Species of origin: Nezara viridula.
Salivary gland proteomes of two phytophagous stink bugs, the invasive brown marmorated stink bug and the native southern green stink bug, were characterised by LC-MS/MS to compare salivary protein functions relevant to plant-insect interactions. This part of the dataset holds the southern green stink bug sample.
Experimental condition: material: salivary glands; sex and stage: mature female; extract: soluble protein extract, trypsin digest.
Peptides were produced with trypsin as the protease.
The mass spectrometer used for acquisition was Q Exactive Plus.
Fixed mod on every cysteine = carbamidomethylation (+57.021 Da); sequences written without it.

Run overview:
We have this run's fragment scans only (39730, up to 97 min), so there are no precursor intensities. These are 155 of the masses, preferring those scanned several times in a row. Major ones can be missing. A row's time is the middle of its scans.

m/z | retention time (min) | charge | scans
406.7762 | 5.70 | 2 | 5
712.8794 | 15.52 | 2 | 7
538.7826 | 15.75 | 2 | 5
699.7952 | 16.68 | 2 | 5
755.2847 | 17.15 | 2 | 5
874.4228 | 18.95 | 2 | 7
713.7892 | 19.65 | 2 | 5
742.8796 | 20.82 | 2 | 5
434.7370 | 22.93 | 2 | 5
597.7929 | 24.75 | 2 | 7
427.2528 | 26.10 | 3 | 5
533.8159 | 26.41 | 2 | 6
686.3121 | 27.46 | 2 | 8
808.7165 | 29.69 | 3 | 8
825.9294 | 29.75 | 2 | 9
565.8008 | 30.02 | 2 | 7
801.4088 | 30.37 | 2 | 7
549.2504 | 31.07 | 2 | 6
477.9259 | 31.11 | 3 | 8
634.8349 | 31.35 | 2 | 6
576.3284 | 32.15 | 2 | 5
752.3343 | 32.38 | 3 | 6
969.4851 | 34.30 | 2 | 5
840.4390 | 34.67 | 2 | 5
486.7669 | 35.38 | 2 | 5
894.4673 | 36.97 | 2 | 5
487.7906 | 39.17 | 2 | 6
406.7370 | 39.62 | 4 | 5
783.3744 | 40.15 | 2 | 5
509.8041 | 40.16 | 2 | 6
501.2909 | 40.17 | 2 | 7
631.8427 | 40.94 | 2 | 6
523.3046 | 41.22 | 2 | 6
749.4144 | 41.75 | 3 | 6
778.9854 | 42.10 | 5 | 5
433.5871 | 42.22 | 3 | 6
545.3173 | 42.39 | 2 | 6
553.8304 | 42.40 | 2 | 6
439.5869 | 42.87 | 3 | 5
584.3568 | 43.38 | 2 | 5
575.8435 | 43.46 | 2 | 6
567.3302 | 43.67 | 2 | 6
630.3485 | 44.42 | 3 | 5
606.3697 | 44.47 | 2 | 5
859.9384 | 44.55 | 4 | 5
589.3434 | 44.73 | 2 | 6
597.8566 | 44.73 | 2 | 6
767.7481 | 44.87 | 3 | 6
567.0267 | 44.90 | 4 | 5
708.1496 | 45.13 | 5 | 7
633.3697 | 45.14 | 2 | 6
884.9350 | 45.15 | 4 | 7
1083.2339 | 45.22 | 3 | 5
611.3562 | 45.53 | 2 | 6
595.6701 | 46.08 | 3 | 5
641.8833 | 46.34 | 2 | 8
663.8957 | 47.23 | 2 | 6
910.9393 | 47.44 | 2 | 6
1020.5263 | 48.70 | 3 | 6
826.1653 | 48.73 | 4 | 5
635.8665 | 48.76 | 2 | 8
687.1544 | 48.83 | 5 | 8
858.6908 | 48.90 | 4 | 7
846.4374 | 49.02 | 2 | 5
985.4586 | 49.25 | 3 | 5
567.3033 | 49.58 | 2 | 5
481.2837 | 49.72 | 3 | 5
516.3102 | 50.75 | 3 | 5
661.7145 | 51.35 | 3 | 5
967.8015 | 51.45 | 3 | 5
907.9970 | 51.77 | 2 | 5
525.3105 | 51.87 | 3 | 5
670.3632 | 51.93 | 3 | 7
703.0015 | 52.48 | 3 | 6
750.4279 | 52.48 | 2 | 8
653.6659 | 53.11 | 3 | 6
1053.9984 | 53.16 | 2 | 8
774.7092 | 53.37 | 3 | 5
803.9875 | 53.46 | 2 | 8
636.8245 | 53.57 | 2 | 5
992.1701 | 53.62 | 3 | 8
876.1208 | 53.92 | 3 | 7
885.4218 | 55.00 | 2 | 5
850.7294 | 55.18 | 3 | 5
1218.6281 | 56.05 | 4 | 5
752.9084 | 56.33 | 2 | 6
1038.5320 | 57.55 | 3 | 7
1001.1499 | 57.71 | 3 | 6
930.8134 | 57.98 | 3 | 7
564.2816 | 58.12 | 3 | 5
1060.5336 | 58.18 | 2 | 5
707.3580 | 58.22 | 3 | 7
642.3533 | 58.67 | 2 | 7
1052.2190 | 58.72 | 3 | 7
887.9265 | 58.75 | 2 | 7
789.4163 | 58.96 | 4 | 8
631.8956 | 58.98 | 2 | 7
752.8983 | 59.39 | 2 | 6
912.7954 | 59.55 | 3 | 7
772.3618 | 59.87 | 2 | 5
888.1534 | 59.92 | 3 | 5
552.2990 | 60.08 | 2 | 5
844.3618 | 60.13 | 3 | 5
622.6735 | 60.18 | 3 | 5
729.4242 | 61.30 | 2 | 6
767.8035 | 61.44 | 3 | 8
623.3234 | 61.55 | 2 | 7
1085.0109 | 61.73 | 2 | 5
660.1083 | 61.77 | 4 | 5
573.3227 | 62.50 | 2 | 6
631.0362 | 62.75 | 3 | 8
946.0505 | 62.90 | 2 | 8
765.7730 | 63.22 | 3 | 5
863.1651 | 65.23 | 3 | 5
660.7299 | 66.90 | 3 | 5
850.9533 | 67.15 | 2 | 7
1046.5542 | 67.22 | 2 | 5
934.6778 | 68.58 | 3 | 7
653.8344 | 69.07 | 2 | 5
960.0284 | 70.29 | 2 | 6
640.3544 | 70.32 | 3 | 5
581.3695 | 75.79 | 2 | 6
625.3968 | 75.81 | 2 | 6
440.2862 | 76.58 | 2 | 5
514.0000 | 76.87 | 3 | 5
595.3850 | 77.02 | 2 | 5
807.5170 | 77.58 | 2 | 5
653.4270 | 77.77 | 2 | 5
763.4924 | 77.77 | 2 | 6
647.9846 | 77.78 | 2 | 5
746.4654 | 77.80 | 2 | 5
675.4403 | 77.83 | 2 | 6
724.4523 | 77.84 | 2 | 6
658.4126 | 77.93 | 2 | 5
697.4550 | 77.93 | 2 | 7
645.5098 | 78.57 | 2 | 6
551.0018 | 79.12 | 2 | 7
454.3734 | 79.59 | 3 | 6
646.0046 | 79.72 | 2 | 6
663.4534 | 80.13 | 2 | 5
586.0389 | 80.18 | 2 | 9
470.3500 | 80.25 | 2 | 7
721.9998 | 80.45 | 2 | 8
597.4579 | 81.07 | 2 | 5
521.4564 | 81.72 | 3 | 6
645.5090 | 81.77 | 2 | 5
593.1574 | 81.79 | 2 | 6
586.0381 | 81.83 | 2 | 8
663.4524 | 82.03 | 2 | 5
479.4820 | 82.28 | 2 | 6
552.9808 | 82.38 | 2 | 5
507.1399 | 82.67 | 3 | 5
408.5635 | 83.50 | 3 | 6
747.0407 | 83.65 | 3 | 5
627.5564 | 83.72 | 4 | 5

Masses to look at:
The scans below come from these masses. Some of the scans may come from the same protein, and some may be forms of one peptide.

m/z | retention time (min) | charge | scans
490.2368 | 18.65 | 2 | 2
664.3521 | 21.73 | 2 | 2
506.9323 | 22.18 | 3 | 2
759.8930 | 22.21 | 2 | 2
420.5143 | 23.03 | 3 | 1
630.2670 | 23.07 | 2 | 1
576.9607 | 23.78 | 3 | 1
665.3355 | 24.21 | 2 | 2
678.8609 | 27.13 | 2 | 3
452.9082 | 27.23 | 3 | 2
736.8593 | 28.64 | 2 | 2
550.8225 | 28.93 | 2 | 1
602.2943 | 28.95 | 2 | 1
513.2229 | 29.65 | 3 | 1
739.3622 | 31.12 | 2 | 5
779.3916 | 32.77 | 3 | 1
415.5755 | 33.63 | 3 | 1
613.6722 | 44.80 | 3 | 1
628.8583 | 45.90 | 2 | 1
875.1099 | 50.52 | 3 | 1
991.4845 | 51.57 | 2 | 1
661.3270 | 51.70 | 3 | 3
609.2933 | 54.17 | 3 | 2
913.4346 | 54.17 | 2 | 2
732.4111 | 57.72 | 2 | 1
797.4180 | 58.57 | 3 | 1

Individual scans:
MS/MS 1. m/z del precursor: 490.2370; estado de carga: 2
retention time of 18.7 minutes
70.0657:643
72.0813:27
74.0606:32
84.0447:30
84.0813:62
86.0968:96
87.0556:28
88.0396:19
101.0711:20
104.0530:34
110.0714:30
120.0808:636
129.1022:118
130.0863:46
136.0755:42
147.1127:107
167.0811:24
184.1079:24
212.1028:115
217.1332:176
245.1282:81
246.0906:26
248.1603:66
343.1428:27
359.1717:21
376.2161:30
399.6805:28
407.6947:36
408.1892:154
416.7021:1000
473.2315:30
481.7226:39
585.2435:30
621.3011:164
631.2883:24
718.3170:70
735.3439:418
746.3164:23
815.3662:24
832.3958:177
First choice: FPNMNQTK (confidence 99%)
Protein: Cytochrome c oxidase subunit (NEZAVI_LOCUS7922, A0A9P0MM00)
Marked peaks: immonium P = 70.0657; immonium T = 74.0606; immonium Q-NH3 = 84.0447; immonium K-NH3 = 84.0813; immonium N = 87.0556; immonium Q = 101.0711; immonium M = 104.0530; immonium F = 120.0808; y1-H2O = 129.1022; y1-NH3 = 130.0863; y1 = 147.1127; internal PN-CO = 184.1079; internal PN = 212.1028; a2 = 217.1332; b2 = 245.1282; internal NM = 246.0906; y2 = 248.1603; internal PNM = 343.1428; b3 = 359.1717; y3 = 376.2161; y7-H2O 2+ = 407.6947; y7-NH3 2+ = 408.1892; y7 2+ = 416.7021; y4-NH3 = 473.2315; p-NH3 2+ = 481.7226; internal PNMNQ = 585.2435; y5 = 621.3011; y6-NH3 = 718.3170; y6 = 735.3439; y7 = 832.3958

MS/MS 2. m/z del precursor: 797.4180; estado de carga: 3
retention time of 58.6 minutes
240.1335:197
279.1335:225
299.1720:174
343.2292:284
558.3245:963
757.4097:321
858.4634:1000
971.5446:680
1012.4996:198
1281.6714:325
First choice: VSAFDAALMSVNNVLTAQPTNVK (confidence 60%)
Protein: peptidylprolyl isomerase (NEZAVI_LOCUS569, A0A9P0E311), if the peptide is right
Marked peaks: b3-H2O = 240.1335; y5 = 558.3245; y7 = 757.4097; y8 = 858.4634; y9 = 971.5446; y12-NH3 = 1281.6714

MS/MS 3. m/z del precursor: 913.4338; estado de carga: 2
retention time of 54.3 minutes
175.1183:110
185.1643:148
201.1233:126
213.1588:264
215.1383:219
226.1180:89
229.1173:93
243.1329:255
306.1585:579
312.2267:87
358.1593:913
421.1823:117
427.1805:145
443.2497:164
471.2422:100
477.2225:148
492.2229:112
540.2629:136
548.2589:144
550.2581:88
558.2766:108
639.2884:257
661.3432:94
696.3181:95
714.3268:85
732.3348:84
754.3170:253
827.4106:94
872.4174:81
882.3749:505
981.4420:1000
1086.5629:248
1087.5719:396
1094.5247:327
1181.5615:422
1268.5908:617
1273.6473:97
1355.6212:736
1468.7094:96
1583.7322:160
First choice: LEDLSSSIVQDFADMR (confidence 99%)
Protein: GOLD domain-containing protein (NEZAVI_LOCUS4080, A0A9P0EE29)
Marked peaks: y1 = 175.1183; internal IV-CO = 185.1643; internal LS = 201.1233; internal IV = 213.1588; a2 = 215.1383; internal DL = 229.1173; b2 = 243.1329; y2 = 306.1585; b3 = 358.1593; y3 = 421.1823; a4 = 443.2497; b4 = 471.2422; y4 = 492.2229; b5-H2O = 540.2629; b5 = 558.2766; y5 = 639.2884; b7-H2O = 714.3268; b7 = 732.3348; y6 = 754.3170; b8-H2O = 827.4106; y7 = 882.3749; y8 = 981.4420; y9 = 1094.5247; y10 = 1181.5615; y11 = 1268.5908; y12 = 1355.6212; y13 = 1468.7094; y14 = 1583.7322

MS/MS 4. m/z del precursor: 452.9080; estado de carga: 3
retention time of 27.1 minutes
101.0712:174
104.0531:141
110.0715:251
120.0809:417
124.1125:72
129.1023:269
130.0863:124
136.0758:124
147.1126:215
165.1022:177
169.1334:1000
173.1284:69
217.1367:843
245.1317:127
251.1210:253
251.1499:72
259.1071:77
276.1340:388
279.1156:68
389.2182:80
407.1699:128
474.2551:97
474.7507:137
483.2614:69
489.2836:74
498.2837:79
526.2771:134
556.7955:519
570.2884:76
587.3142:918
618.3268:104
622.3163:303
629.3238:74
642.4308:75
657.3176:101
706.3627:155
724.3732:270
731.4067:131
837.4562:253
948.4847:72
First choice: IMFQLHPNTQK (confidence 99%)
Protein: GOLD domain-containing protein (NEZAVI_LOCUS4080, A0A9P0EE29)
Marked peaks: immonium Q = 101.0712; immonium M = 104.0531; immonium H = 110.0715; immonium F = 120.0809; y1-H2O = 129.1023; y1-NH3 = 130.0863; y1 = 147.1126; a2 = 217.1367; b2 = 245.1317; internal MF-CO = 251.1210; internal LH = 251.1499; internal FQ = 276.1340; internal MF = 279.1156; internal FQL = 389.2182; y8-H2O 2+ = 474.2551; y8-NH3 2+ = 474.7507; y8 2+ = 483.2614; internal FQLH = 526.2771; y9 2+ = 556.7955; y5-NH3 = 570.2884; y5 = 587.3142; y10 2+ = 622.3163; y6-H2O = 706.3627; y6 = 724.3732; y7 = 837.4562; y8-NH3 = 948.4847

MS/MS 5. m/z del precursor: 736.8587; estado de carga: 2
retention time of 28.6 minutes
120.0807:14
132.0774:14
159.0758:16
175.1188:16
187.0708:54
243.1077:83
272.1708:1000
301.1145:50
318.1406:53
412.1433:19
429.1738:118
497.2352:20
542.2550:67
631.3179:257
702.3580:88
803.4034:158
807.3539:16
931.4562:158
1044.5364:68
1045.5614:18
First choice: DANQLQTAPFDPR (confidence 99%)
Protein: Cytochrome c oxidase subunit (NEZAVI_LOCUS7922, A0A9P0MM00)
Marked peaks: immonium F = 120.0807; a2 = 159.0758; y1 = 175.1188; b2 = 187.0708; internal NQ = 243.1077; y2 = 272.1708; b3 = 301.1145; b4-NH3 = 412.1433; b4 = 429.1738; b5 = 542.2550; y5 = 631.3179; y6 = 702.3580; y7 = 803.4034; y8 = 931.4562; y9 = 1044.5364

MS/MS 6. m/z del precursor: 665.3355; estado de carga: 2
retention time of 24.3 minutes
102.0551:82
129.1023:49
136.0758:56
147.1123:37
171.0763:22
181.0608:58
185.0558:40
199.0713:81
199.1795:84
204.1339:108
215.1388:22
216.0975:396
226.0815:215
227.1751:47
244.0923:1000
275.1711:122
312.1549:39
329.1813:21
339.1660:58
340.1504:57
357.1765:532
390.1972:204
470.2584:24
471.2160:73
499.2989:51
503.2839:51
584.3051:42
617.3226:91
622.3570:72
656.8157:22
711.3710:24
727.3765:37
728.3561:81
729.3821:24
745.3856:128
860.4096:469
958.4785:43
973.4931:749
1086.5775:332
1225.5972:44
First choice: NEILDQNIDAGK (confidence 99%)
Protein: GOLD domain-containing protein (NEZAVI_LOCUS4080, A0A9P0EE29)
Marked peaks: immonium E = 102.0551; y1-H2O = 129.1023; y1 = 147.1123; internal IL-CO = 199.1795; y2 = 204.1339; a2 = 216.0975; b2-H2O = 226.0815; internal IL = 227.1751; b2 = 244.0923; y3 = 275.1711; a3 = 329.1813; b3-H2O = 339.1660; b3-NH3 = 340.1504; b3 = 357.1765; y4 = 390.1972; b4 = 470.2584; internal LDQN = 471.2160; y5 = 503.2839; y6 = 617.3226; p-NH3 2+ = 656.8157; y7-H2O = 727.3765; y7-NH3 = 728.3561; y7 = 745.3856; y8 = 860.4096; y9 = 973.4931; y10 = 1086.5775

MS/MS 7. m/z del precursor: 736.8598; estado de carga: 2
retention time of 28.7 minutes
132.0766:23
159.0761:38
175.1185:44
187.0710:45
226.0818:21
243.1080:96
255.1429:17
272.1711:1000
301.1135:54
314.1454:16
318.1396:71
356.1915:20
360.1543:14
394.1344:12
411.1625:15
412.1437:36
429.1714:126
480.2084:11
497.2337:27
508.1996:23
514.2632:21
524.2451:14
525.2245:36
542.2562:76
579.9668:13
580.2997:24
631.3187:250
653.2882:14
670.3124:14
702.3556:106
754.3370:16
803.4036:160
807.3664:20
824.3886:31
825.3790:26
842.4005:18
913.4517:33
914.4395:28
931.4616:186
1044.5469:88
The same precursor as scan 5 and at about the same time. The peaks in common include that scan's b5, y1, y2, y5, y6, y7, y8 and y9.
First choice: DANQLQTAPFDPR (confidence 99%)
Protein: Cytochrome c oxidase subunit (NEZAVI_LOCUS7922, A0A9P0MM00)
Marked peaks: a2 = 159.0761; y1 = 175.1185; b2 = 187.0710; internal NQ = 243.1080; y2-NH3 = 255.1429; y2 = 272.1711; b3 = 301.1135; internal ANQ = 314.1454; internal NQL = 356.1915; internal PFD = 360.1543; b4-H2O = 411.1625; b4-NH3 = 412.1437; b4 = 429.1714; y9-NH3 2+ = 514.2632; b5-H2O = 524.2451; b5-NH3 = 525.2245; b5 = 542.2562; y5 = 631.3187; b6-NH3 = 653.2882; b6 = 670.3124; y6 = 702.3556; b7-NH3 = 754.3370; y7 = 803.4036; b8-H2O = 824.3886; b8-NH3 = 825.3790; b8 = 842.4005; y8-H2O = 913.4517; y8-NH3 = 914.4395; y8 = 931.4616; y9 = 1044.5469

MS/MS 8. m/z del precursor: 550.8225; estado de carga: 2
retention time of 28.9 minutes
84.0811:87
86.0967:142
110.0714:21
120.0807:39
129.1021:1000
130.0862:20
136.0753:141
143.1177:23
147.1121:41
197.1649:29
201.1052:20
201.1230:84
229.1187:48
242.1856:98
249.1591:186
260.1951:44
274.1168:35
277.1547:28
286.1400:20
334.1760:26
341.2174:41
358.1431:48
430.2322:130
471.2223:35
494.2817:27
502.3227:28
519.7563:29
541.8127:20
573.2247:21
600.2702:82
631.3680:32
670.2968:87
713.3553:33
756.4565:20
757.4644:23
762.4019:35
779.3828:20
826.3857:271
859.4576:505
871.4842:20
First choice: LKPMELELK (confidence 99%)
Protein: GOLD domain-containing protein (NEZAVI_LOCUS4080, A0A9P0EE29)
Marked peaks: immonium K-NH3 = 84.0811; immonium L/I = 86.0967; y1-H2O = 129.1021; y1-NH3 = 130.0862; y1 = 147.1121; b2 = 242.1856; y2 = 260.1951; internal PME = 358.1431; y7 2+ = 430.2322; internal PMEL = 471.2223; y8 2+ = 494.2817; y4 = 502.3227; p-H2O 2+ = 541.8127; internal PMELE = 600.2702; y5 = 631.3680; internal PMELEL = 713.3553; y6 = 762.4019; y7 = 859.4576

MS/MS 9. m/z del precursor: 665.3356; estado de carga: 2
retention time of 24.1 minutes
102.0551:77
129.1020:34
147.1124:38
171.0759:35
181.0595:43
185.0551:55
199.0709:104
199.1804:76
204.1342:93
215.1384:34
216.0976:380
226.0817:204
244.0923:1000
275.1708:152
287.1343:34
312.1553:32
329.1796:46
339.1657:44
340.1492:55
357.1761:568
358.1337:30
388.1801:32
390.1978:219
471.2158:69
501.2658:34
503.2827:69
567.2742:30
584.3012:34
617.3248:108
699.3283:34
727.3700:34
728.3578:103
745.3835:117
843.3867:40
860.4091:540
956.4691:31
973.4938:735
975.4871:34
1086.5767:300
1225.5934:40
The same precursor as scan 6 and at about the same time. Recurring here: that scan's y3, y4, y5, y6, y7, y8, y9 and y10.
First choice: NEILDQNIDAGK (confidence 99%)
Protein: GOLD domain-containing protein (NEZAVI_LOCUS4080, A0A9P0EE29)
Marked peaks: immonium E = 102.0551; y1-H2O = 129.1020; y1 = 147.1124; y2 = 204.1342; a2 = 216.0976; b2-H2O = 226.0817; b2 = 244.0923; y3 = 275.1708; a3 = 329.1796; b3-H2O = 339.1657; b3-NH3 = 340.1492; b3 = 357.1761; internal DQN = 358.1337; y4 = 390.1978; internal LDQN = 471.2158; y5 = 503.2827; b5-H2O = 567.2742; y6 = 617.3248; y7-H2O = 727.3700; y7-NH3 = 728.3578; y7 = 745.3835; y8-NH3 = 843.3867; y8 = 860.4091; y9-NH3 = 956.4691; y9 = 973.4938; y10 = 1086.5767

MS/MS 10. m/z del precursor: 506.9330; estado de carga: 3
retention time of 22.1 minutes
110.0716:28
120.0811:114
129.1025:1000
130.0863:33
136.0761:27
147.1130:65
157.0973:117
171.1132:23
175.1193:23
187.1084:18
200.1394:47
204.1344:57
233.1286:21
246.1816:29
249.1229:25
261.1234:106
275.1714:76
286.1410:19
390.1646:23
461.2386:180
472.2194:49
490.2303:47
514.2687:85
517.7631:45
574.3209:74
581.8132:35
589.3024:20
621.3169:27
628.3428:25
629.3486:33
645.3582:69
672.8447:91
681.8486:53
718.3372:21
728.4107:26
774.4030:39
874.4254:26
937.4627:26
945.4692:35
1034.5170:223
First choice: GVEAKPYEALGEAGK (confidence 99%)
Protein: GOLD domain-containing protein (NEZAVI_LOCUS4080, A0A9P0EE29)
Marked peaks: a2 = 129.1025; y1-NH3 = 130.0863; immonium Y = 136.0761; y1 = 147.1130; b2 = 157.0973; internal LG = 171.1132; y2-NH3 = 187.1084; internal AK = 200.1394; y2 = 204.1344; internal PY-CO = 233.1286; internal PY = 261.1234; y3 = 275.1714; b3 = 286.1410; internal PYE = 390.1646; y5 = 461.2386; y10 2+ = 517.7631; y6 = 574.3209; y11 2+ = 581.8132; y7 = 645.3582; y13-H2O 2+ = 672.8447; y13 2+ = 681.8486; y8 = 774.4030; b8 = 874.4254; y9 = 937.4627; b9 = 945.4692; y10 = 1034.5170

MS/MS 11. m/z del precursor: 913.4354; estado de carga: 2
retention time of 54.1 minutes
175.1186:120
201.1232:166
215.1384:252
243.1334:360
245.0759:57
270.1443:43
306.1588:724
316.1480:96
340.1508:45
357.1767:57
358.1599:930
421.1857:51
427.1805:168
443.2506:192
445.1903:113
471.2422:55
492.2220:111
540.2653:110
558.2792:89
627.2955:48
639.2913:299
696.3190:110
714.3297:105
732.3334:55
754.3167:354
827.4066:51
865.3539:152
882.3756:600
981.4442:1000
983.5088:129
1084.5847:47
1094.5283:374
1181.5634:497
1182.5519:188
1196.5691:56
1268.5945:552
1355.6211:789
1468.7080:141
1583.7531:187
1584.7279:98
The same precursor as scan 3 and at about the same time. Shared peaks include scan 3's y6, y7, y8, y9, y10, y11, y12 and y13.
First choice: LEDLSSSIVQDFADMR (confidence 99%)
Protein: GOLD domain-containing protein (NEZAVI_LOCUS4080, A0A9P0EE29)
Marked peaks: y1 = 175.1186; internal LS = 201.1232; a2 = 215.1384; b2 = 243.1334; internal ED = 245.0759; y2 = 306.1588; internal DLS = 316.1480; b3-H2O = 340.1508; b3 = 358.1599; y3 = 421.1857; a4 = 443.2506; internal EDLS = 445.1903; b4 = 471.2422; y4 = 492.2220; b5-H2O = 540.2653; b5 = 558.2792; b6-H2O = 627.2955; y5 = 639.2913; b7-H2O = 714.3297; b7 = 732.3334; y6 = 754.3167; b8-H2O = 827.4066; y7-NH3 = 865.3539; y7 = 882.3756; y8 = 981.4442; y9 = 1094.5283; y10 = 1181.5634; y11 = 1268.5945; y12 = 1355.6211; y13 = 1468.7080

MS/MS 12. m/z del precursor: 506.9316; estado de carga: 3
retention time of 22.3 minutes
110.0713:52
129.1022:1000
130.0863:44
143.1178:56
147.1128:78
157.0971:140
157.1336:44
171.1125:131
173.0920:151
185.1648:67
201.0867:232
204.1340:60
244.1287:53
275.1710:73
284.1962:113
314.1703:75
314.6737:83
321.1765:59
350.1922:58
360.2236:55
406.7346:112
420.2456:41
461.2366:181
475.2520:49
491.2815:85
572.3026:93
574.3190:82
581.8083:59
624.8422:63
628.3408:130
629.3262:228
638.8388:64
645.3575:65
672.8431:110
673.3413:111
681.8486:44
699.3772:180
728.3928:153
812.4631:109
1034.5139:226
Same precursor as scan 10 and at about the same time. The peaks in common include that scan's y2, y3, y5, y6, y7, y10, y11 2+ and y13 2+.
First choice: GVEAKPYEALGEAGK (confidence 99%)
Protein: GOLD domain-containing protein (NEZAVI_LOCUS4080, A0A9P0EE29)
Marked peaks: a2 = 129.1022; y1-NH3 = 130.0863; internal LG-CO = 143.1178; y1 = 147.1128; b2 = 157.0971; internal LG = 171.1125; internal EA-CO = 173.0920; internal EA = 201.0867; y2 = 204.1340; y3 = 275.1710; internal EAL = 314.1703; y5 = 461.2366; y6 = 574.3190; y11 2+ = 581.8083; y7 = 645.3575; y13-H2O 2+ = 672.8431; y13-NH3 2+ = 673.3413; y13 2+ = 681.8486; y10 = 1034.5139

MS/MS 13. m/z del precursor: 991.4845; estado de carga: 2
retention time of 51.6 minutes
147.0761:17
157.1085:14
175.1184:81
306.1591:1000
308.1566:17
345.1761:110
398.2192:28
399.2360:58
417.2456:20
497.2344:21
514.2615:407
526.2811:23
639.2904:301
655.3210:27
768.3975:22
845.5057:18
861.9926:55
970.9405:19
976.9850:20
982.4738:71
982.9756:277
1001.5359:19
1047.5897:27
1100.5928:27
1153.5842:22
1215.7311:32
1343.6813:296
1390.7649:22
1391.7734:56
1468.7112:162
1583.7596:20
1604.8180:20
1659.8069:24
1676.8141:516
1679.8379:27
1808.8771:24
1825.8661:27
Relative to scan 11, the neutral mass is about 156.10 Da heavier. Recurring here: that scan's y1, y2, y5 and y13. Moved by the same mass: scan 11's b2 to 399.2360 (b3 here), b3 to 514.2615 (b4 here).
First choice: RLEDLSSSIVQDFADMR (confidence 99%)
Protein: GOLD domain-containing protein (NEZAVI_LOCUS4080, A0A9P0EE29)
Marked peaks: y1-H2O = 157.1085; y1 = 175.1184; y2 = 306.1591; b3 = 399.2360; b4-NH3 = 497.2344; b4 = 514.2615; y5 = 639.2904; p-H2O 2+ = 982.4738; p-NH3 2+ = 982.9756; b9 = 1001.5359; b10 = 1100.5928; b12 = 1343.6813; y13 = 1468.7112; b15-NH3 = 1659.8069; b15 = 1676.8141; y16 = 1825.8661

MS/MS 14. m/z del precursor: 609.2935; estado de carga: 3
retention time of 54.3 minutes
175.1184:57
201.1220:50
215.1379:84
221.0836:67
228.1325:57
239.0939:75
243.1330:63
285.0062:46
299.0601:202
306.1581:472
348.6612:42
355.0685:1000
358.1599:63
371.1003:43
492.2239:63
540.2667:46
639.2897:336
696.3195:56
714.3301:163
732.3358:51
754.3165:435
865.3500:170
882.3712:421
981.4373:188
Same neutral mass as scan 11, at another charge and at about the same time. Shared peaks include that scan's b7, y1, y2, y4, y5, y6, y7 and y8.
First choice: LEDLSSSIVQDFADMR (confidence 99%)
Protein: GOLD domain-containing protein (NEZAVI_LOCUS4080, A0A9P0EE29)
Marked peaks: y1 = 175.1184; internal LS = 201.1220; a2 = 215.1379; internal VQ = 228.1325; b2 = 243.1330; y2 = 306.1581; b3 = 358.1599; y4 = 492.2239; b5-H2O = 540.2667; y5 = 639.2897; b7-H2O = 714.3301; b7 = 732.3358; y6 = 754.3165; y7-NH3 = 865.3500; y7 = 882.3712; y8 = 981.4373

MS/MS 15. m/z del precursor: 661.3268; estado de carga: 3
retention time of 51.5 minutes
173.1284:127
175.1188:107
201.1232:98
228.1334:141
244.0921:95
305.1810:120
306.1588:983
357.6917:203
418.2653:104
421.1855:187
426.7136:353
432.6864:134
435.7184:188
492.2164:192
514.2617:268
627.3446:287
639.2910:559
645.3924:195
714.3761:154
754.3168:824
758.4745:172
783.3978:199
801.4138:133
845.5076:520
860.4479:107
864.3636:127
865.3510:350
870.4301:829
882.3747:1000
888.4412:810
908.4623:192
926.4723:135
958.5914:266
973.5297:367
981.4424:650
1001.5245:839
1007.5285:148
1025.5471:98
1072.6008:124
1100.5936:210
Same neutral mass as scan 13, in a different charge state and at about the same time. Recurring here: scan 13's b4, b9, b10, y1, y2 and y5.
First choice: RLEDLSSSIVQDFADMR (confidence 99%)
Protein: GOLD domain-containing protein (NEZAVI_LOCUS4080, A0A9P0EE29)
Marked peaks: internal LS-CO = 173.1284; y1 = 175.1188; internal LS = 201.1232; internal VQ = 228.1334; internal QD = 244.0921; y2 = 306.1588; b6 2+ = 357.6917; y3 = 421.1855; y7-H2O 2+ = 432.6864; b8-H2O 2+ = 435.7184; b4 = 514.2617; b5 = 627.3446; y5 = 639.2910; b6 = 714.3761; y6 = 754.3168; b7-H2O = 783.3978; b7 = 801.4138; a8 = 860.4479; y7-H2O = 864.3636; y7-NH3 = 865.3510; b8-H2O = 870.4301; y7 = 882.3747; b8 = 888.4412; a9 = 973.5297; y8 = 981.4424; b9 = 1001.5245; a10 = 1072.6008; b10 = 1100.5936

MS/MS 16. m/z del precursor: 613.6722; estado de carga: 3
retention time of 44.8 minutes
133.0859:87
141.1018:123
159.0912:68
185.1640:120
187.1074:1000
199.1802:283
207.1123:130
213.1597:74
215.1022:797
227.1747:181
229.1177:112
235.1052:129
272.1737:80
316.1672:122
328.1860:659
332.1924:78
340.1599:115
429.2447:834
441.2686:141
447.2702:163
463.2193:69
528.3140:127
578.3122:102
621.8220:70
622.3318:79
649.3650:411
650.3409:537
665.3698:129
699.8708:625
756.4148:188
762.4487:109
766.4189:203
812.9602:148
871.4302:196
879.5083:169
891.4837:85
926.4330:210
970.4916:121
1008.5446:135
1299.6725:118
First choice: DVLIVGSFEITHVPGQK (confidence 99%)
Protein: GOLD domain-containing protein (NEZAVI_LOCUS4080, A0A9P0EE29)
Marked peaks: internal VL-CO = 185.1640; a2 = 187.1074; internal LI-CO = 199.1802; internal SF-CO = 207.1123; internal VL = 213.1597; b2 = 215.1022; internal LI = 227.1747; internal SF = 235.1052; b3 = 328.1860; y3 = 332.1924; y4 = 429.2447; b4 = 441.2686; y5 = 528.3140; y10 2+ = 578.3122; y11 2+ = 621.8220; y12 2+ = 650.3409; y6 = 665.3698; y13 2+ = 699.8708; y14 2+ = 756.4148; y7 = 766.4189; y15 2+ = 812.9602; y8 = 879.5083; y9 = 1008.5446; y12 = 1299.6725

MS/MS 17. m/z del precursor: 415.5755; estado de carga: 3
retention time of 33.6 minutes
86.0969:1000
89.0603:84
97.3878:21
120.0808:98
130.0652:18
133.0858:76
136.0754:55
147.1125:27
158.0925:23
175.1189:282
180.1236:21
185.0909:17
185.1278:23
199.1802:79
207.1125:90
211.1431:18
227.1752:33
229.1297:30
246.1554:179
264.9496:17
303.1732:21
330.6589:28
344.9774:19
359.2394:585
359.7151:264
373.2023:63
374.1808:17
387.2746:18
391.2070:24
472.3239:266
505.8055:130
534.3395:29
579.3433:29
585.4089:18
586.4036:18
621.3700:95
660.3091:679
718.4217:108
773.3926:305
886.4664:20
First choice: SFRPGDIILAR (confidence 99%)
Protein: Exosome complex component CSL4 (NEZAVI_LOCUS6466, A0A9P0MME2)
Marked peaks: immonium L/I = 86.0969; immonium F = 120.0808; y1-NH3 = 158.0925; y1 = 175.1189; y3 2+ = 180.1236; internal LA = 185.1278; internal II-CO = 199.1802; a2 = 207.1125; internal II = 227.1752; y2-NH3 = 229.1297; y2 = 246.1554; b6 2+ = 330.6589; y3 = 359.2394; b3-H2O = 373.2023; b3-NH3 = 374.1808; b3 = 391.2070; y4 = 472.3239; y9 2+ = 505.8055; y10 2+ = 579.3433; y5 = 585.4089; b6 = 660.3091; b7 = 773.3926

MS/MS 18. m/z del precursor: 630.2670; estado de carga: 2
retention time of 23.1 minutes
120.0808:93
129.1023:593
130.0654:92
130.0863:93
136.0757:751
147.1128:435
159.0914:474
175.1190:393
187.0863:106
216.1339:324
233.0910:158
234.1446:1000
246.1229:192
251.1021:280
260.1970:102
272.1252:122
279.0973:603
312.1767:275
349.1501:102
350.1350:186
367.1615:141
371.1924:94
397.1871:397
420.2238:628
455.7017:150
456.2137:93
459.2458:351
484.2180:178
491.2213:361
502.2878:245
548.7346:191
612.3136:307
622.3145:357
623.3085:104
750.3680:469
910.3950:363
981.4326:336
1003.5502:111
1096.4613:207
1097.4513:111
First choice: YDACQYFHR (confidence 99%)
Protein: Cytochrome c oxidase subunit (NEZAVI_LOCUS7922, A0A9P0MM00)
Marked peaks: immonium F = 120.0808; immonium Y = 136.0757; y1 = 175.1190; a2 = 251.1021; b2 = 279.0973; y2 = 312.1767; b3 = 350.1350; y6 2+ = 455.7017; y3 = 459.2458; y7 2+ = 491.2213; y8 2+ = 548.7346; y4 = 622.3145; y5 = 750.3680; y6 = 910.3950; y7 = 981.4326; y8 = 1096.4613

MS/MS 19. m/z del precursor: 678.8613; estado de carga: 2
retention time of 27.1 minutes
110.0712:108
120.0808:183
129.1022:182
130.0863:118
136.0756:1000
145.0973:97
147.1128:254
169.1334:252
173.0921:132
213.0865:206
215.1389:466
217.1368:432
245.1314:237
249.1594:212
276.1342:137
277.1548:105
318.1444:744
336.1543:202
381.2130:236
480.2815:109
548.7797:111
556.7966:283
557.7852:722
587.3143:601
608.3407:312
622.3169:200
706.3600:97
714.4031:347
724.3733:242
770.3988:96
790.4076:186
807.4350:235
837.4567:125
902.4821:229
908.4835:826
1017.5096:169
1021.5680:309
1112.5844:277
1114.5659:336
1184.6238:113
Same neutral mass as scan 4, at another charge and at about the same time. Shared peaks include that scan's b2, y1, y5, y6, y7, y9 2+ and y10 2+.
First choice: IMFQLHPNTQK (confidence 99%)
Protein: GOLD domain-containing protein (NEZAVI_LOCUS4080, A0A9P0EE29)
Marked peaks: immonium H = 110.0712; immonium F = 120.0808; y1-H2O = 129.1022; y1-NH3 = 130.0863; y1 = 147.1128; a2 = 217.1368; b2 = 245.1314; y9 2+ = 556.7966; y5 = 587.3143; y10 2+ = 622.3169; y6-H2O = 706.3600; y6 = 724.3733; b6 = 770.3988; y7 = 837.4567; y9 = 1112.5844

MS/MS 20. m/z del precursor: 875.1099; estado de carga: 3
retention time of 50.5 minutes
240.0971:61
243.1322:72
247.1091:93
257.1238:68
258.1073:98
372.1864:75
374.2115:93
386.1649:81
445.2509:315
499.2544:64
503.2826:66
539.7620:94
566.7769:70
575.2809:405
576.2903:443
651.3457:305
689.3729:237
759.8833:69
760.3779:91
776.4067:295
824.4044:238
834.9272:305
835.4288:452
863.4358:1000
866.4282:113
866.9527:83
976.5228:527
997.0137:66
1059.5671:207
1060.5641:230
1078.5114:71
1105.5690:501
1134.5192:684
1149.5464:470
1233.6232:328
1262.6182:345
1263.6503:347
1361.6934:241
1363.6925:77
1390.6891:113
First choice: LALSHEPDSQALQQELSSLMAAQR (confidence 99%)
Protein: peptidylprolyl isomerase (NEZAVI_LOCUS569, A0A9P0E311)
Marked peaks: internal QE-H2O = 240.0971; internal EL = 243.1322; internal QQ = 257.1238; internal QE = 258.1073; y3 = 374.2115; internal QQE = 386.1649; y4 = 445.2509; b10 2+ = 539.7620; b11-NH3 2+ = 566.7769; b11 2+ = 575.2809; y5 = 576.2903; b6 = 651.3457; y6 = 689.3729; b14 2+ = 759.8833; y7 = 776.4067; b15 2+ = 824.4044; a8 = 835.4288; b8 = 863.4358; y9 = 976.5228; b10 = 1078.5114; y10 = 1105.5690; b11 = 1149.5464; y11 = 1233.6232; b12 = 1262.6182; y12 = 1361.6934; b13 = 1390.6891

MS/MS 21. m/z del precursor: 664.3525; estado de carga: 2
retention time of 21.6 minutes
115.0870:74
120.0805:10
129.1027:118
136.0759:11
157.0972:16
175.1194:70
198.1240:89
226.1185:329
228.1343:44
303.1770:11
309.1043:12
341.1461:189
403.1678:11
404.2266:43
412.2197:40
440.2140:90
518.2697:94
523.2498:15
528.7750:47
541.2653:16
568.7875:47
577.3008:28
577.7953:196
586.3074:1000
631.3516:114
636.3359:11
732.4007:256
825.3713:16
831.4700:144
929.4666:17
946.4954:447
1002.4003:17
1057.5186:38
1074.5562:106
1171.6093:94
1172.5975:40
First choice: GVPQDVTLNTQR (confidence 99%)
Protein: GOLD domain-containing protein (NEZAVI_LOCUS4080, A0A9P0EE29)
Marked peaks: a2 = 129.1027; b2 = 157.0972; y1 = 175.1194; internal PQ-CO = 198.1240; internal PQ = 226.1185; internal LN = 228.1343; y2 = 303.1770; internal PQD = 341.1461; y3 = 404.2266; internal VPQD = 440.2140; y4 = 518.2697; y9-H2O 2+ = 528.7750; internal PQDVT = 541.2653; y10-H2O 2+ = 577.3008; y10-NH3 2+ = 577.7953; y10 2+ = 586.3074; y5 = 631.3516; y6 = 732.4007; y7 = 831.4700; y8-NH3 = 929.4666; y8 = 946.4954; y9 = 1074.5562; y10 = 1171.6093

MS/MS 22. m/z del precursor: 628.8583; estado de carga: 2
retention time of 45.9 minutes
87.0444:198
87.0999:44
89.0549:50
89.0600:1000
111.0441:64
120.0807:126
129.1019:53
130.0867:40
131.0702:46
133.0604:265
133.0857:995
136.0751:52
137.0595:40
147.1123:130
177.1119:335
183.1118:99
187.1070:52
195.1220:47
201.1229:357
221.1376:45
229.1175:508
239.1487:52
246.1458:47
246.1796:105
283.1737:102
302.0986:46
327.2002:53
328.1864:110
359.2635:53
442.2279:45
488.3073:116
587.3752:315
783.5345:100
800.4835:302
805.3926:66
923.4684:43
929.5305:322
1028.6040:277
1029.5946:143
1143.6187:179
First choice: IDVENVVELVK (confidence 99%)
Protein: Molybdopterin synthase catalytic subunit (Mocs2, A0A9P0E9M8)
Marked peaks: y1-H2O = 129.1019; y1-NH3 = 130.0867; y1 = 147.1123; a2 = 201.1229; b2 = 229.1175; y2 = 246.1796; b3 = 328.1864; y3 = 359.2635; internal VENV = 442.2279; y4 = 488.3073; y5 = 587.3752; y7 = 800.4835; y8 = 929.5305; y9 = 1028.6040; y10 = 1143.6187

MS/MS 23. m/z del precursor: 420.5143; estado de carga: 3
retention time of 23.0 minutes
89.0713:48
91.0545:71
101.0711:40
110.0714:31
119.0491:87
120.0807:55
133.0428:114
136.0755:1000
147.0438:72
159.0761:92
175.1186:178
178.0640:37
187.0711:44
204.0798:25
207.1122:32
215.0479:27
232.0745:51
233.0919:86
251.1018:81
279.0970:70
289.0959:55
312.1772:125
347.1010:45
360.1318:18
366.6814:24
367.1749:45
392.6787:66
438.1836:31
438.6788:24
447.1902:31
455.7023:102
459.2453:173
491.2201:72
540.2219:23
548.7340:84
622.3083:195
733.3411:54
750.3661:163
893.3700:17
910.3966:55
Same neutral mass as scan 18, in a different charge state and at about the same time. Recurring here: scan 18's y2, y3, y4, y5, y6, y6 2+, y7 2+ and y8 2+.
First choice: YDACQYFHR (confidence 99%)
Protein: Cytochrome c oxidase subunit (NEZAVI_LOCUS7922, A0A9P0MM00)
Marked peaks: immonium Q = 101.0711; immonium H = 110.0714; immonium F = 120.0807; immonium C(cam) = 133.0428; immonium Y = 136.0755; internal DA-CO = 159.0761; y1 = 175.1186; internal DA = 187.0711; internal AC-CO = 204.0798; internal AC = 232.0745; a2 = 251.1018; b2 = 279.0970; internal CQ = 289.0959; y2 = 312.1772; internal DAC = 347.1010; internal ACQ = 360.1318; y5-NH3 2+ = 367.1749; y6-NH3 2+ = 447.1902; y6 2+ = 455.7023; y3 = 459.2453; y7 2+ = 491.2201; y8-NH3 2+ = 540.2219; y8 2+ = 548.7340; y4 = 622.3083; y5-NH3 = 733.3411; y5 = 750.3661; y6-NH3 = 893.3700; y6 = 910.3966

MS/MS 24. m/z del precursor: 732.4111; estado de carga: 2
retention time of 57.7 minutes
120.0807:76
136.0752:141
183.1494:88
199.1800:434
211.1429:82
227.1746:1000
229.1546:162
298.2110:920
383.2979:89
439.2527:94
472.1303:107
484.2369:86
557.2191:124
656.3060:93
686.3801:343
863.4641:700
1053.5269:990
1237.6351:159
First choice: LLALPDLLMSSYK (confidence 90%)
Protein: HP domain-containing protein (NEZAVI_LOCUS8984, A0A9P0HCL9)
Marked peaks: immonium Y = 136.0752; internal LP-CO = 183.1494; a2 = 199.1800; internal LP = 211.1429; b2 = 227.1746; b3 = 298.2110; internal LPDL = 439.2527; y4 = 484.2369; y9 = 1053.5269; y11 = 1237.6351

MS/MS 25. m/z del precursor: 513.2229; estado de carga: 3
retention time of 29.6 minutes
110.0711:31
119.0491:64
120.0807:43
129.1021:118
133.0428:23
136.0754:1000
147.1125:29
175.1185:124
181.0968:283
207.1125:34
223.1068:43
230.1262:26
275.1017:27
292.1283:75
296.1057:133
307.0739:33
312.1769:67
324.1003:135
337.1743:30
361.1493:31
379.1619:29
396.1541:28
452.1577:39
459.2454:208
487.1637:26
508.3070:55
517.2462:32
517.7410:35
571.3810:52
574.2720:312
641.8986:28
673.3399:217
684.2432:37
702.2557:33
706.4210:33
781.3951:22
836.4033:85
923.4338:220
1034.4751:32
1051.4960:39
First choice: YCYQSYVDFHR (confidence 99%)
Protein: Cytochrome c oxidase subunit (NEZAVI_LOCUS7922, A0A9P0MM00)
Marked peaks: immonium H = 110.0711; immonium F = 120.0807; immonium C(cam) = 133.0428; immonium Y = 136.0754; y1 = 175.1185; y3 2+ = 230.1262; internal YQ = 292.1283; a2 = 296.1057; y2 = 312.1769; b2 = 324.1003; y5 2+ = 337.1743; internal YQS-H2O = 361.1493; internal YQS = 379.1619; internal CYQ = 452.1577; y3 = 459.2454; b3 = 487.1637; y8-H2O 2+ = 517.2462; y8-NH3 2+ = 517.7410; y4 = 574.2720; y5 = 673.3399; b5-H2O = 684.2432; b5 = 702.2557; y6 = 836.4033; y7 = 923.4338; y8-NH3 = 1034.4751; y8 = 1051.4960

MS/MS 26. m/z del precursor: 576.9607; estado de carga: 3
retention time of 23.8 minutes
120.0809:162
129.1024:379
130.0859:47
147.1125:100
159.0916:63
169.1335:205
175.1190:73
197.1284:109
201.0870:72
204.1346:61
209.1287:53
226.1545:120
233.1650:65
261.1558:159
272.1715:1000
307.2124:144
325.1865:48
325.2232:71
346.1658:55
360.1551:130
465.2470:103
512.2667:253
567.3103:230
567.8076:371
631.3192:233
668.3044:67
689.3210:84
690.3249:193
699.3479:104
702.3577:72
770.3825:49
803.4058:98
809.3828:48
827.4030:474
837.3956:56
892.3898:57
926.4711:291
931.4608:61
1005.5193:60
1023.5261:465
Relative to scan 7, the neutral mass is about 256.16 Da heavier. The peaks in common include scan 7's y1, y2, y5, y6, y7 and y8. Shifted by that mass: that scan's b6 to 926.4711 (b8 here).
First choice: QKDANQLQTAPFDPR (confidence 90%)
Protein: Cytochrome c oxidase subunit (NEZAVI_LOCUS7922, A0A9P0MM00)
Marked peaks: b2-H2O 2+ = 120.0809; y1 = 175.1190; y2 = 272.1715; internal PFD = 360.1551; y5 = 631.3192; b6-NH3 = 668.3044; y6 = 702.3577; y7 = 803.4058; b8 = 926.4711; y8 = 931.4608

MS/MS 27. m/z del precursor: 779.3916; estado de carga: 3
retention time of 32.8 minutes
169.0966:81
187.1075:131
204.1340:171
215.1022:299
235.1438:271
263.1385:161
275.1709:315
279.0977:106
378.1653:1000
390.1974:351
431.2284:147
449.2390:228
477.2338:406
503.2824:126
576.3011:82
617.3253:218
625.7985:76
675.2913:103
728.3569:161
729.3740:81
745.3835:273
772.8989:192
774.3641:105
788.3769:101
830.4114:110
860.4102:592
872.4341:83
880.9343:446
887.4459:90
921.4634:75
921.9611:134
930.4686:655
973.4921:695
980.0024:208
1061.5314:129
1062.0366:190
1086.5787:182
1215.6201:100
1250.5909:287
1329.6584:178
Relative to scan 9, the neutral mass is about 1006.50 Da heavier. The peaks in common include scan 9's y3, y4, y5, y6, y7, y8, y9 and y10. Moved by the same mass: scan 9's b2 to 1250.5909 (b11 here).
First choice: VDYVVTDSKNEILDQNIDAGK (confidence 99%)
Protein: GOLD domain-containing protein (NEZAVI_LOCUS4080, A0A9P0EE29)
Marked peaks: a2 = 187.1075; y2 = 204.1340; b2 = 215.1022; internal YV-CO = 235.1438; internal YV = 263.1385; y3 = 275.1709; internal DY = 279.0977; b3 = 378.1653; y4 = 390.1974; a4 = 449.2390; b4 = 477.2338; y5 = 503.2824; b5 = 576.3011; y6 = 617.3253; b11 2+ = 625.7985; y7-NH3 = 728.3569; y7 = 745.3835; y14 2+ = 772.8989; b7-H2O = 774.3641; y15 2+ = 830.4114; y8 = 860.4102; y16 2+ = 880.9343; y17-H2O 2+ = 921.4634; y17-NH3 2+ = 921.9611; y17 2+ = 930.4686; y9 = 973.4921; y18 2+ = 980.0024; y19 2+ = 1061.5314; y19 2+ 13C = 1062.0366; y10 = 1086.5787; y11 = 1215.6201; b11 = 1250.5909; y12 = 1329.6584

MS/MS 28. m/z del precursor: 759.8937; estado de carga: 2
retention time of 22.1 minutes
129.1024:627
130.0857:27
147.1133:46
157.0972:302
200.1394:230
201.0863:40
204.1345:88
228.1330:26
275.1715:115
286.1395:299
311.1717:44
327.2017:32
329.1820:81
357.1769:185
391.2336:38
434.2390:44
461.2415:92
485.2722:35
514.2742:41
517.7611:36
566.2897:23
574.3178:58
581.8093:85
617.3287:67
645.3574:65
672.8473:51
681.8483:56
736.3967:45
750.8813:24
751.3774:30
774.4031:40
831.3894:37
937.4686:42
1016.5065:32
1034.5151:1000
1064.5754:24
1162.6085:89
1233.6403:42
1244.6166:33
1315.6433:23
Same neutral mass as scan 12, at another charge and at about the same time. Shared peaks include scan 12's y1, y2, y3, y6, y7, y10, y11 2+ and y13 2+.
First choice: GVEAKPYEALGEAGK (confidence 99%)
Protein: GOLD domain-containing protein (NEZAVI_LOCUS4080, A0A9P0EE29)
Marked peaks: a2 = 129.1024; y1-NH3 = 130.0857; y1 = 147.1133; b2 = 157.0972; internal AK = 200.1394; internal EA = 201.0863; y2 = 204.1345; y3 = 275.1715; b3 = 286.1395; a4 = 329.1820; b4 = 357.1769; b5 = 485.2722; y10 2+ = 517.7611; y6 = 574.3178; y11 2+ = 581.8093; y12 2+ = 617.3287; y7 = 645.3574; y13-H2O 2+ = 672.8473; y13 2+ = 681.8483; p-H2O 2+ = 750.8813; p-NH3 2+ = 751.3774; y8 = 774.4031; y9 = 937.4686; y10-H2O = 1016.5065; y10 = 1034.5151; y11 = 1162.6085; y12 = 1233.6403; b12 = 1244.6166; b13 = 1315.6433

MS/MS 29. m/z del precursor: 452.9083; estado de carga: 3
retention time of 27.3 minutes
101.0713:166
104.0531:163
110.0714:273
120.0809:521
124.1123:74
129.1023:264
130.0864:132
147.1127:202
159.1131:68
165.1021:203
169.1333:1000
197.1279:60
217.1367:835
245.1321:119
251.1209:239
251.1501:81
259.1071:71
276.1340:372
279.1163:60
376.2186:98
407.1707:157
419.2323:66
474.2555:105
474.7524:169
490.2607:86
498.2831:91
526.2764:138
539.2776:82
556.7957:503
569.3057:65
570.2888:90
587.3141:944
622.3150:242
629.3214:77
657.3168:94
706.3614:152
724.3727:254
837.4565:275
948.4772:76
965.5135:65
The same precursor as scan 4 and at about the same time. Recurring here: that scan's b2, y1, y5, y6, y7, y9 2+ and y10 2+.
First choice: IMFQLHPNTQK (confidence 99%)
Protein: GOLD domain-containing protein (NEZAVI_LOCUS4080, A0A9P0EE29)
Marked peaks: immonium Q = 101.0713; immonium M = 104.0531; immonium H = 110.0714; immonium F = 120.0809; y1-H2O = 129.1023; y1-NH3 = 130.0864; y1 = 147.1127; a2 = 217.1367; b2 = 245.1321; internal MF-CO = 251.1209; internal LH = 251.1501; internal FQ = 276.1340; internal MF = 279.1163; y3 = 376.2186; y7 2+ = 419.2323; y8-H2O 2+ = 474.2555; y8-NH3 2+ = 474.7524; y4 = 490.2607; internal FQLH = 526.2764; y9 2+ = 556.7957; y5-H2O = 569.3057; y5-NH3 = 570.2888; y5 = 587.3141; y10 2+ = 622.3150; y6-H2O = 706.3614; y6 = 724.3727; y7 = 837.4565; y8 = 965.5135

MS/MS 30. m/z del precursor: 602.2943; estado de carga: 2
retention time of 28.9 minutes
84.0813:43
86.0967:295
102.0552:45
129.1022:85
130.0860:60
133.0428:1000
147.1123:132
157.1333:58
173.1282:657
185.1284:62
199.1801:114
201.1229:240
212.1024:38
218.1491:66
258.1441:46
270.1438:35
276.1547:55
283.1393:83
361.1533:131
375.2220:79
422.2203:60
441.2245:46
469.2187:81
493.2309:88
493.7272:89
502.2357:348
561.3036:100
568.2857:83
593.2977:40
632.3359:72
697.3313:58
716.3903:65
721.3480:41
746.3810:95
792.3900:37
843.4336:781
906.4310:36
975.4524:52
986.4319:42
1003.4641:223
First choice: SLCPNAWVEK (confidence 99%)
Protein: Cytochrome c oxidase subunit (NEZAVI_LOCUS7922, A0A9P0MM00)
Marked peaks: immonium K-NH3 = 84.0813; immonium L/I = 86.0967; immonium E = 102.0552; y1-H2O = 129.1022; y1-NH3 = 130.0860; immonium C(cam) = 133.0428; y1 = 147.1123; a2 = 173.1282; b2 = 201.1229; internal PN = 212.1024; y2-H2O = 258.1441; y2 = 276.1547; internal PNA = 283.1393; b3 = 361.1533; y3 = 375.2220; y7 2+ = 422.2203; internal PNAW = 469.2187; y8-H2O 2+ = 493.2309; y8-NH3 2+ = 493.7272; y8 2+ = 502.2357; y4 = 561.3036; internal PNAWV = 568.2857; y5 = 632.3359; internal PNAWVE = 697.3313; y6 = 746.3810; y7 = 843.4336; y8-NH3 = 986.4319; y8 = 1003.4641

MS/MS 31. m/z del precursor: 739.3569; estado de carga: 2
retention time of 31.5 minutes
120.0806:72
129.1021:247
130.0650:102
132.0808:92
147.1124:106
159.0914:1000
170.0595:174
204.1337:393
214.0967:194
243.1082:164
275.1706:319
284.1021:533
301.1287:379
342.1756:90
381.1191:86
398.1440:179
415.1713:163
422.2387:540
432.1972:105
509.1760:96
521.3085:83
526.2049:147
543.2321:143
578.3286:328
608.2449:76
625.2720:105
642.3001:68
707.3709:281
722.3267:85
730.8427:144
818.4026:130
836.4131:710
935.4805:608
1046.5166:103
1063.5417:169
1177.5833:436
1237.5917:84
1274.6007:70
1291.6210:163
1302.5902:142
First choice: WNNQVEEGVFAGK (confidence 99%)
Protein: Cytochrome c oxidase subunit (NEZAVI_LOCUS7922, A0A9P0MM00)
Marked peaks: immonium F = 120.0806; y1-H2O = 129.1021; y1 = 147.1124; immonium W = 159.0914; y2 = 204.1337; internal NQ = 243.1082; y3 = 275.1706; b2-NH3 = 284.1021; b2 = 301.1287; internal NQV = 342.1756; b3-NH3 = 398.1440; b3 = 415.1713; y4 = 422.2387; y5 = 521.3085; b4-NH3 = 526.2049; b4 = 543.2321; y6 = 578.3286; b5-NH3 = 625.2720; b5 = 642.3001; y7 = 707.3709; p-NH3 2+ = 730.8427; y8-H2O = 818.4026; y8 = 836.4131; y9 = 935.4805; y10-NH3 = 1046.5166; y10 = 1063.5417; y11 = 1177.5833; y12 = 1291.6210

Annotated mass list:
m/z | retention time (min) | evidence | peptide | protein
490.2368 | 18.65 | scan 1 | FPNMNQTK | Cytochrome c oxidase subunit (A0A9P0MM00)
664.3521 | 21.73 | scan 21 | GVPQDVTLNTQR | GOLD domain-containing protein (A0A9P0EE29)
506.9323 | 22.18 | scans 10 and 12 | GVEAKPYEALGEAGK | GOLD domain-containing protein (A0A9P0EE29)
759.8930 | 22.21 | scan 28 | GVEAKPYEALGEAGK | GOLD domain-containing protein (A0A9P0EE29)
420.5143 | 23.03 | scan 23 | YDACQYFHR | Cytochrome c oxidase subunit (A0A9P0MM00)
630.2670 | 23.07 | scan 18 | YDACQYFHR | Cytochrome c oxidase subunit (A0A9P0MM00)
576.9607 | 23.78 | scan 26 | QKDANQLQTAPFDPR | Cytochrome c oxidase subunit (A0A9P0MM00)
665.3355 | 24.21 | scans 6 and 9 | NEILDQNIDAGK | GOLD domain-containing protein (A0A9P0EE29)
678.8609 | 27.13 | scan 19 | IMFQLHPNTQK | GOLD domain-containing protein (A0A9P0EE29)
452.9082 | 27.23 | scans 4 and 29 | IMFQLHPNTQK | GOLD domain-containing protein (A0A9P0EE29)
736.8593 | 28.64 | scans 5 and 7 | DANQLQTAPFDPR | Cytochrome c oxidase subunit (A0A9P0MM00)
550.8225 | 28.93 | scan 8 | LKPMELELK | GOLD domain-containing protein (A0A9P0EE29)
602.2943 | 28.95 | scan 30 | SLCPNAWVEK | Cytochrome c oxidase subunit (A0A9P0MM00)
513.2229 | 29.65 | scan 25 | YCYQSYVDFHR | Cytochrome c oxidase subunit (A0A9P0MM00)
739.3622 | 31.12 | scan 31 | WNNQVEEGVFAGK | Cytochrome c oxidase subunit (A0A9P0MM00)
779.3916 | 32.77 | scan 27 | VDYVVTDSKNEILDQNIDAGK | GOLD domain-containing protein (A0A9P0EE29)
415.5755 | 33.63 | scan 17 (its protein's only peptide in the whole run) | SFRPGDIILAR | Exosome complex component CSL4 (A0A9P0MME2) (rests on one peptide)
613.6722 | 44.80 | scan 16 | DVLIVGSFEITHVPGQK | GOLD domain-containing protein (A0A9P0EE29)
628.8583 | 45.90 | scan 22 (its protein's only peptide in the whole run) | IDVENVVELVK | Mocs2 (rests on one peptide)
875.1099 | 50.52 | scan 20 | LALSHEPDSQALQQELSSLMAAQR | peptidylprolyl isomerase (A0A9P0E311)
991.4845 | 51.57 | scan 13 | RLEDLSSSIVQDFADMR | GOLD domain-containing protein (A0A9P0EE29)
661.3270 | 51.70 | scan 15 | RLEDLSSSIVQDFADMR | GOLD domain-containing protein (A0A9P0EE29)
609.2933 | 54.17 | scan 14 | LEDLSSSIVQDFADMR | GOLD domain-containing protein (A0A9P0EE29)
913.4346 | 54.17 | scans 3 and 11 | LEDLSSSIVQDFADMR | GOLD domain-containing protein (A0A9P0EE29)
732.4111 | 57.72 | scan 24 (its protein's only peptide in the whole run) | LLALPDLLMSSYK | HP domain-containing protein (A0A9P0HCL9) (rests on one peptide)
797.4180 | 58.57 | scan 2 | VSAFDAALMSVNNVLTAQPTNVK (uncertain) | peptidylprolyl isomerase (A0A9P0E311), if the peptide is right

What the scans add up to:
- Scans 1, 5, 7, 18, 23, 25, 26, 30 and 31: 7 peptides of Cytochrome c oxidase subunit (NEZAVI_LOCUS7922, A0A9P0MM00). These scans cover residues 10-43, 52-60 and 64-86 of its 87 residues.
- Scans 3, 4, 6, 8, 9, 10, 11, 12, 13, 14, 15, 16, 19, 21, 27, 28 and 29: 9 peptides of GOLD domain-containing protein (NEZAVI_LOCUS4080, A0A9P0EE29). These scans cover residues 20-30, 39-76 and 103-155 of its 205 residues.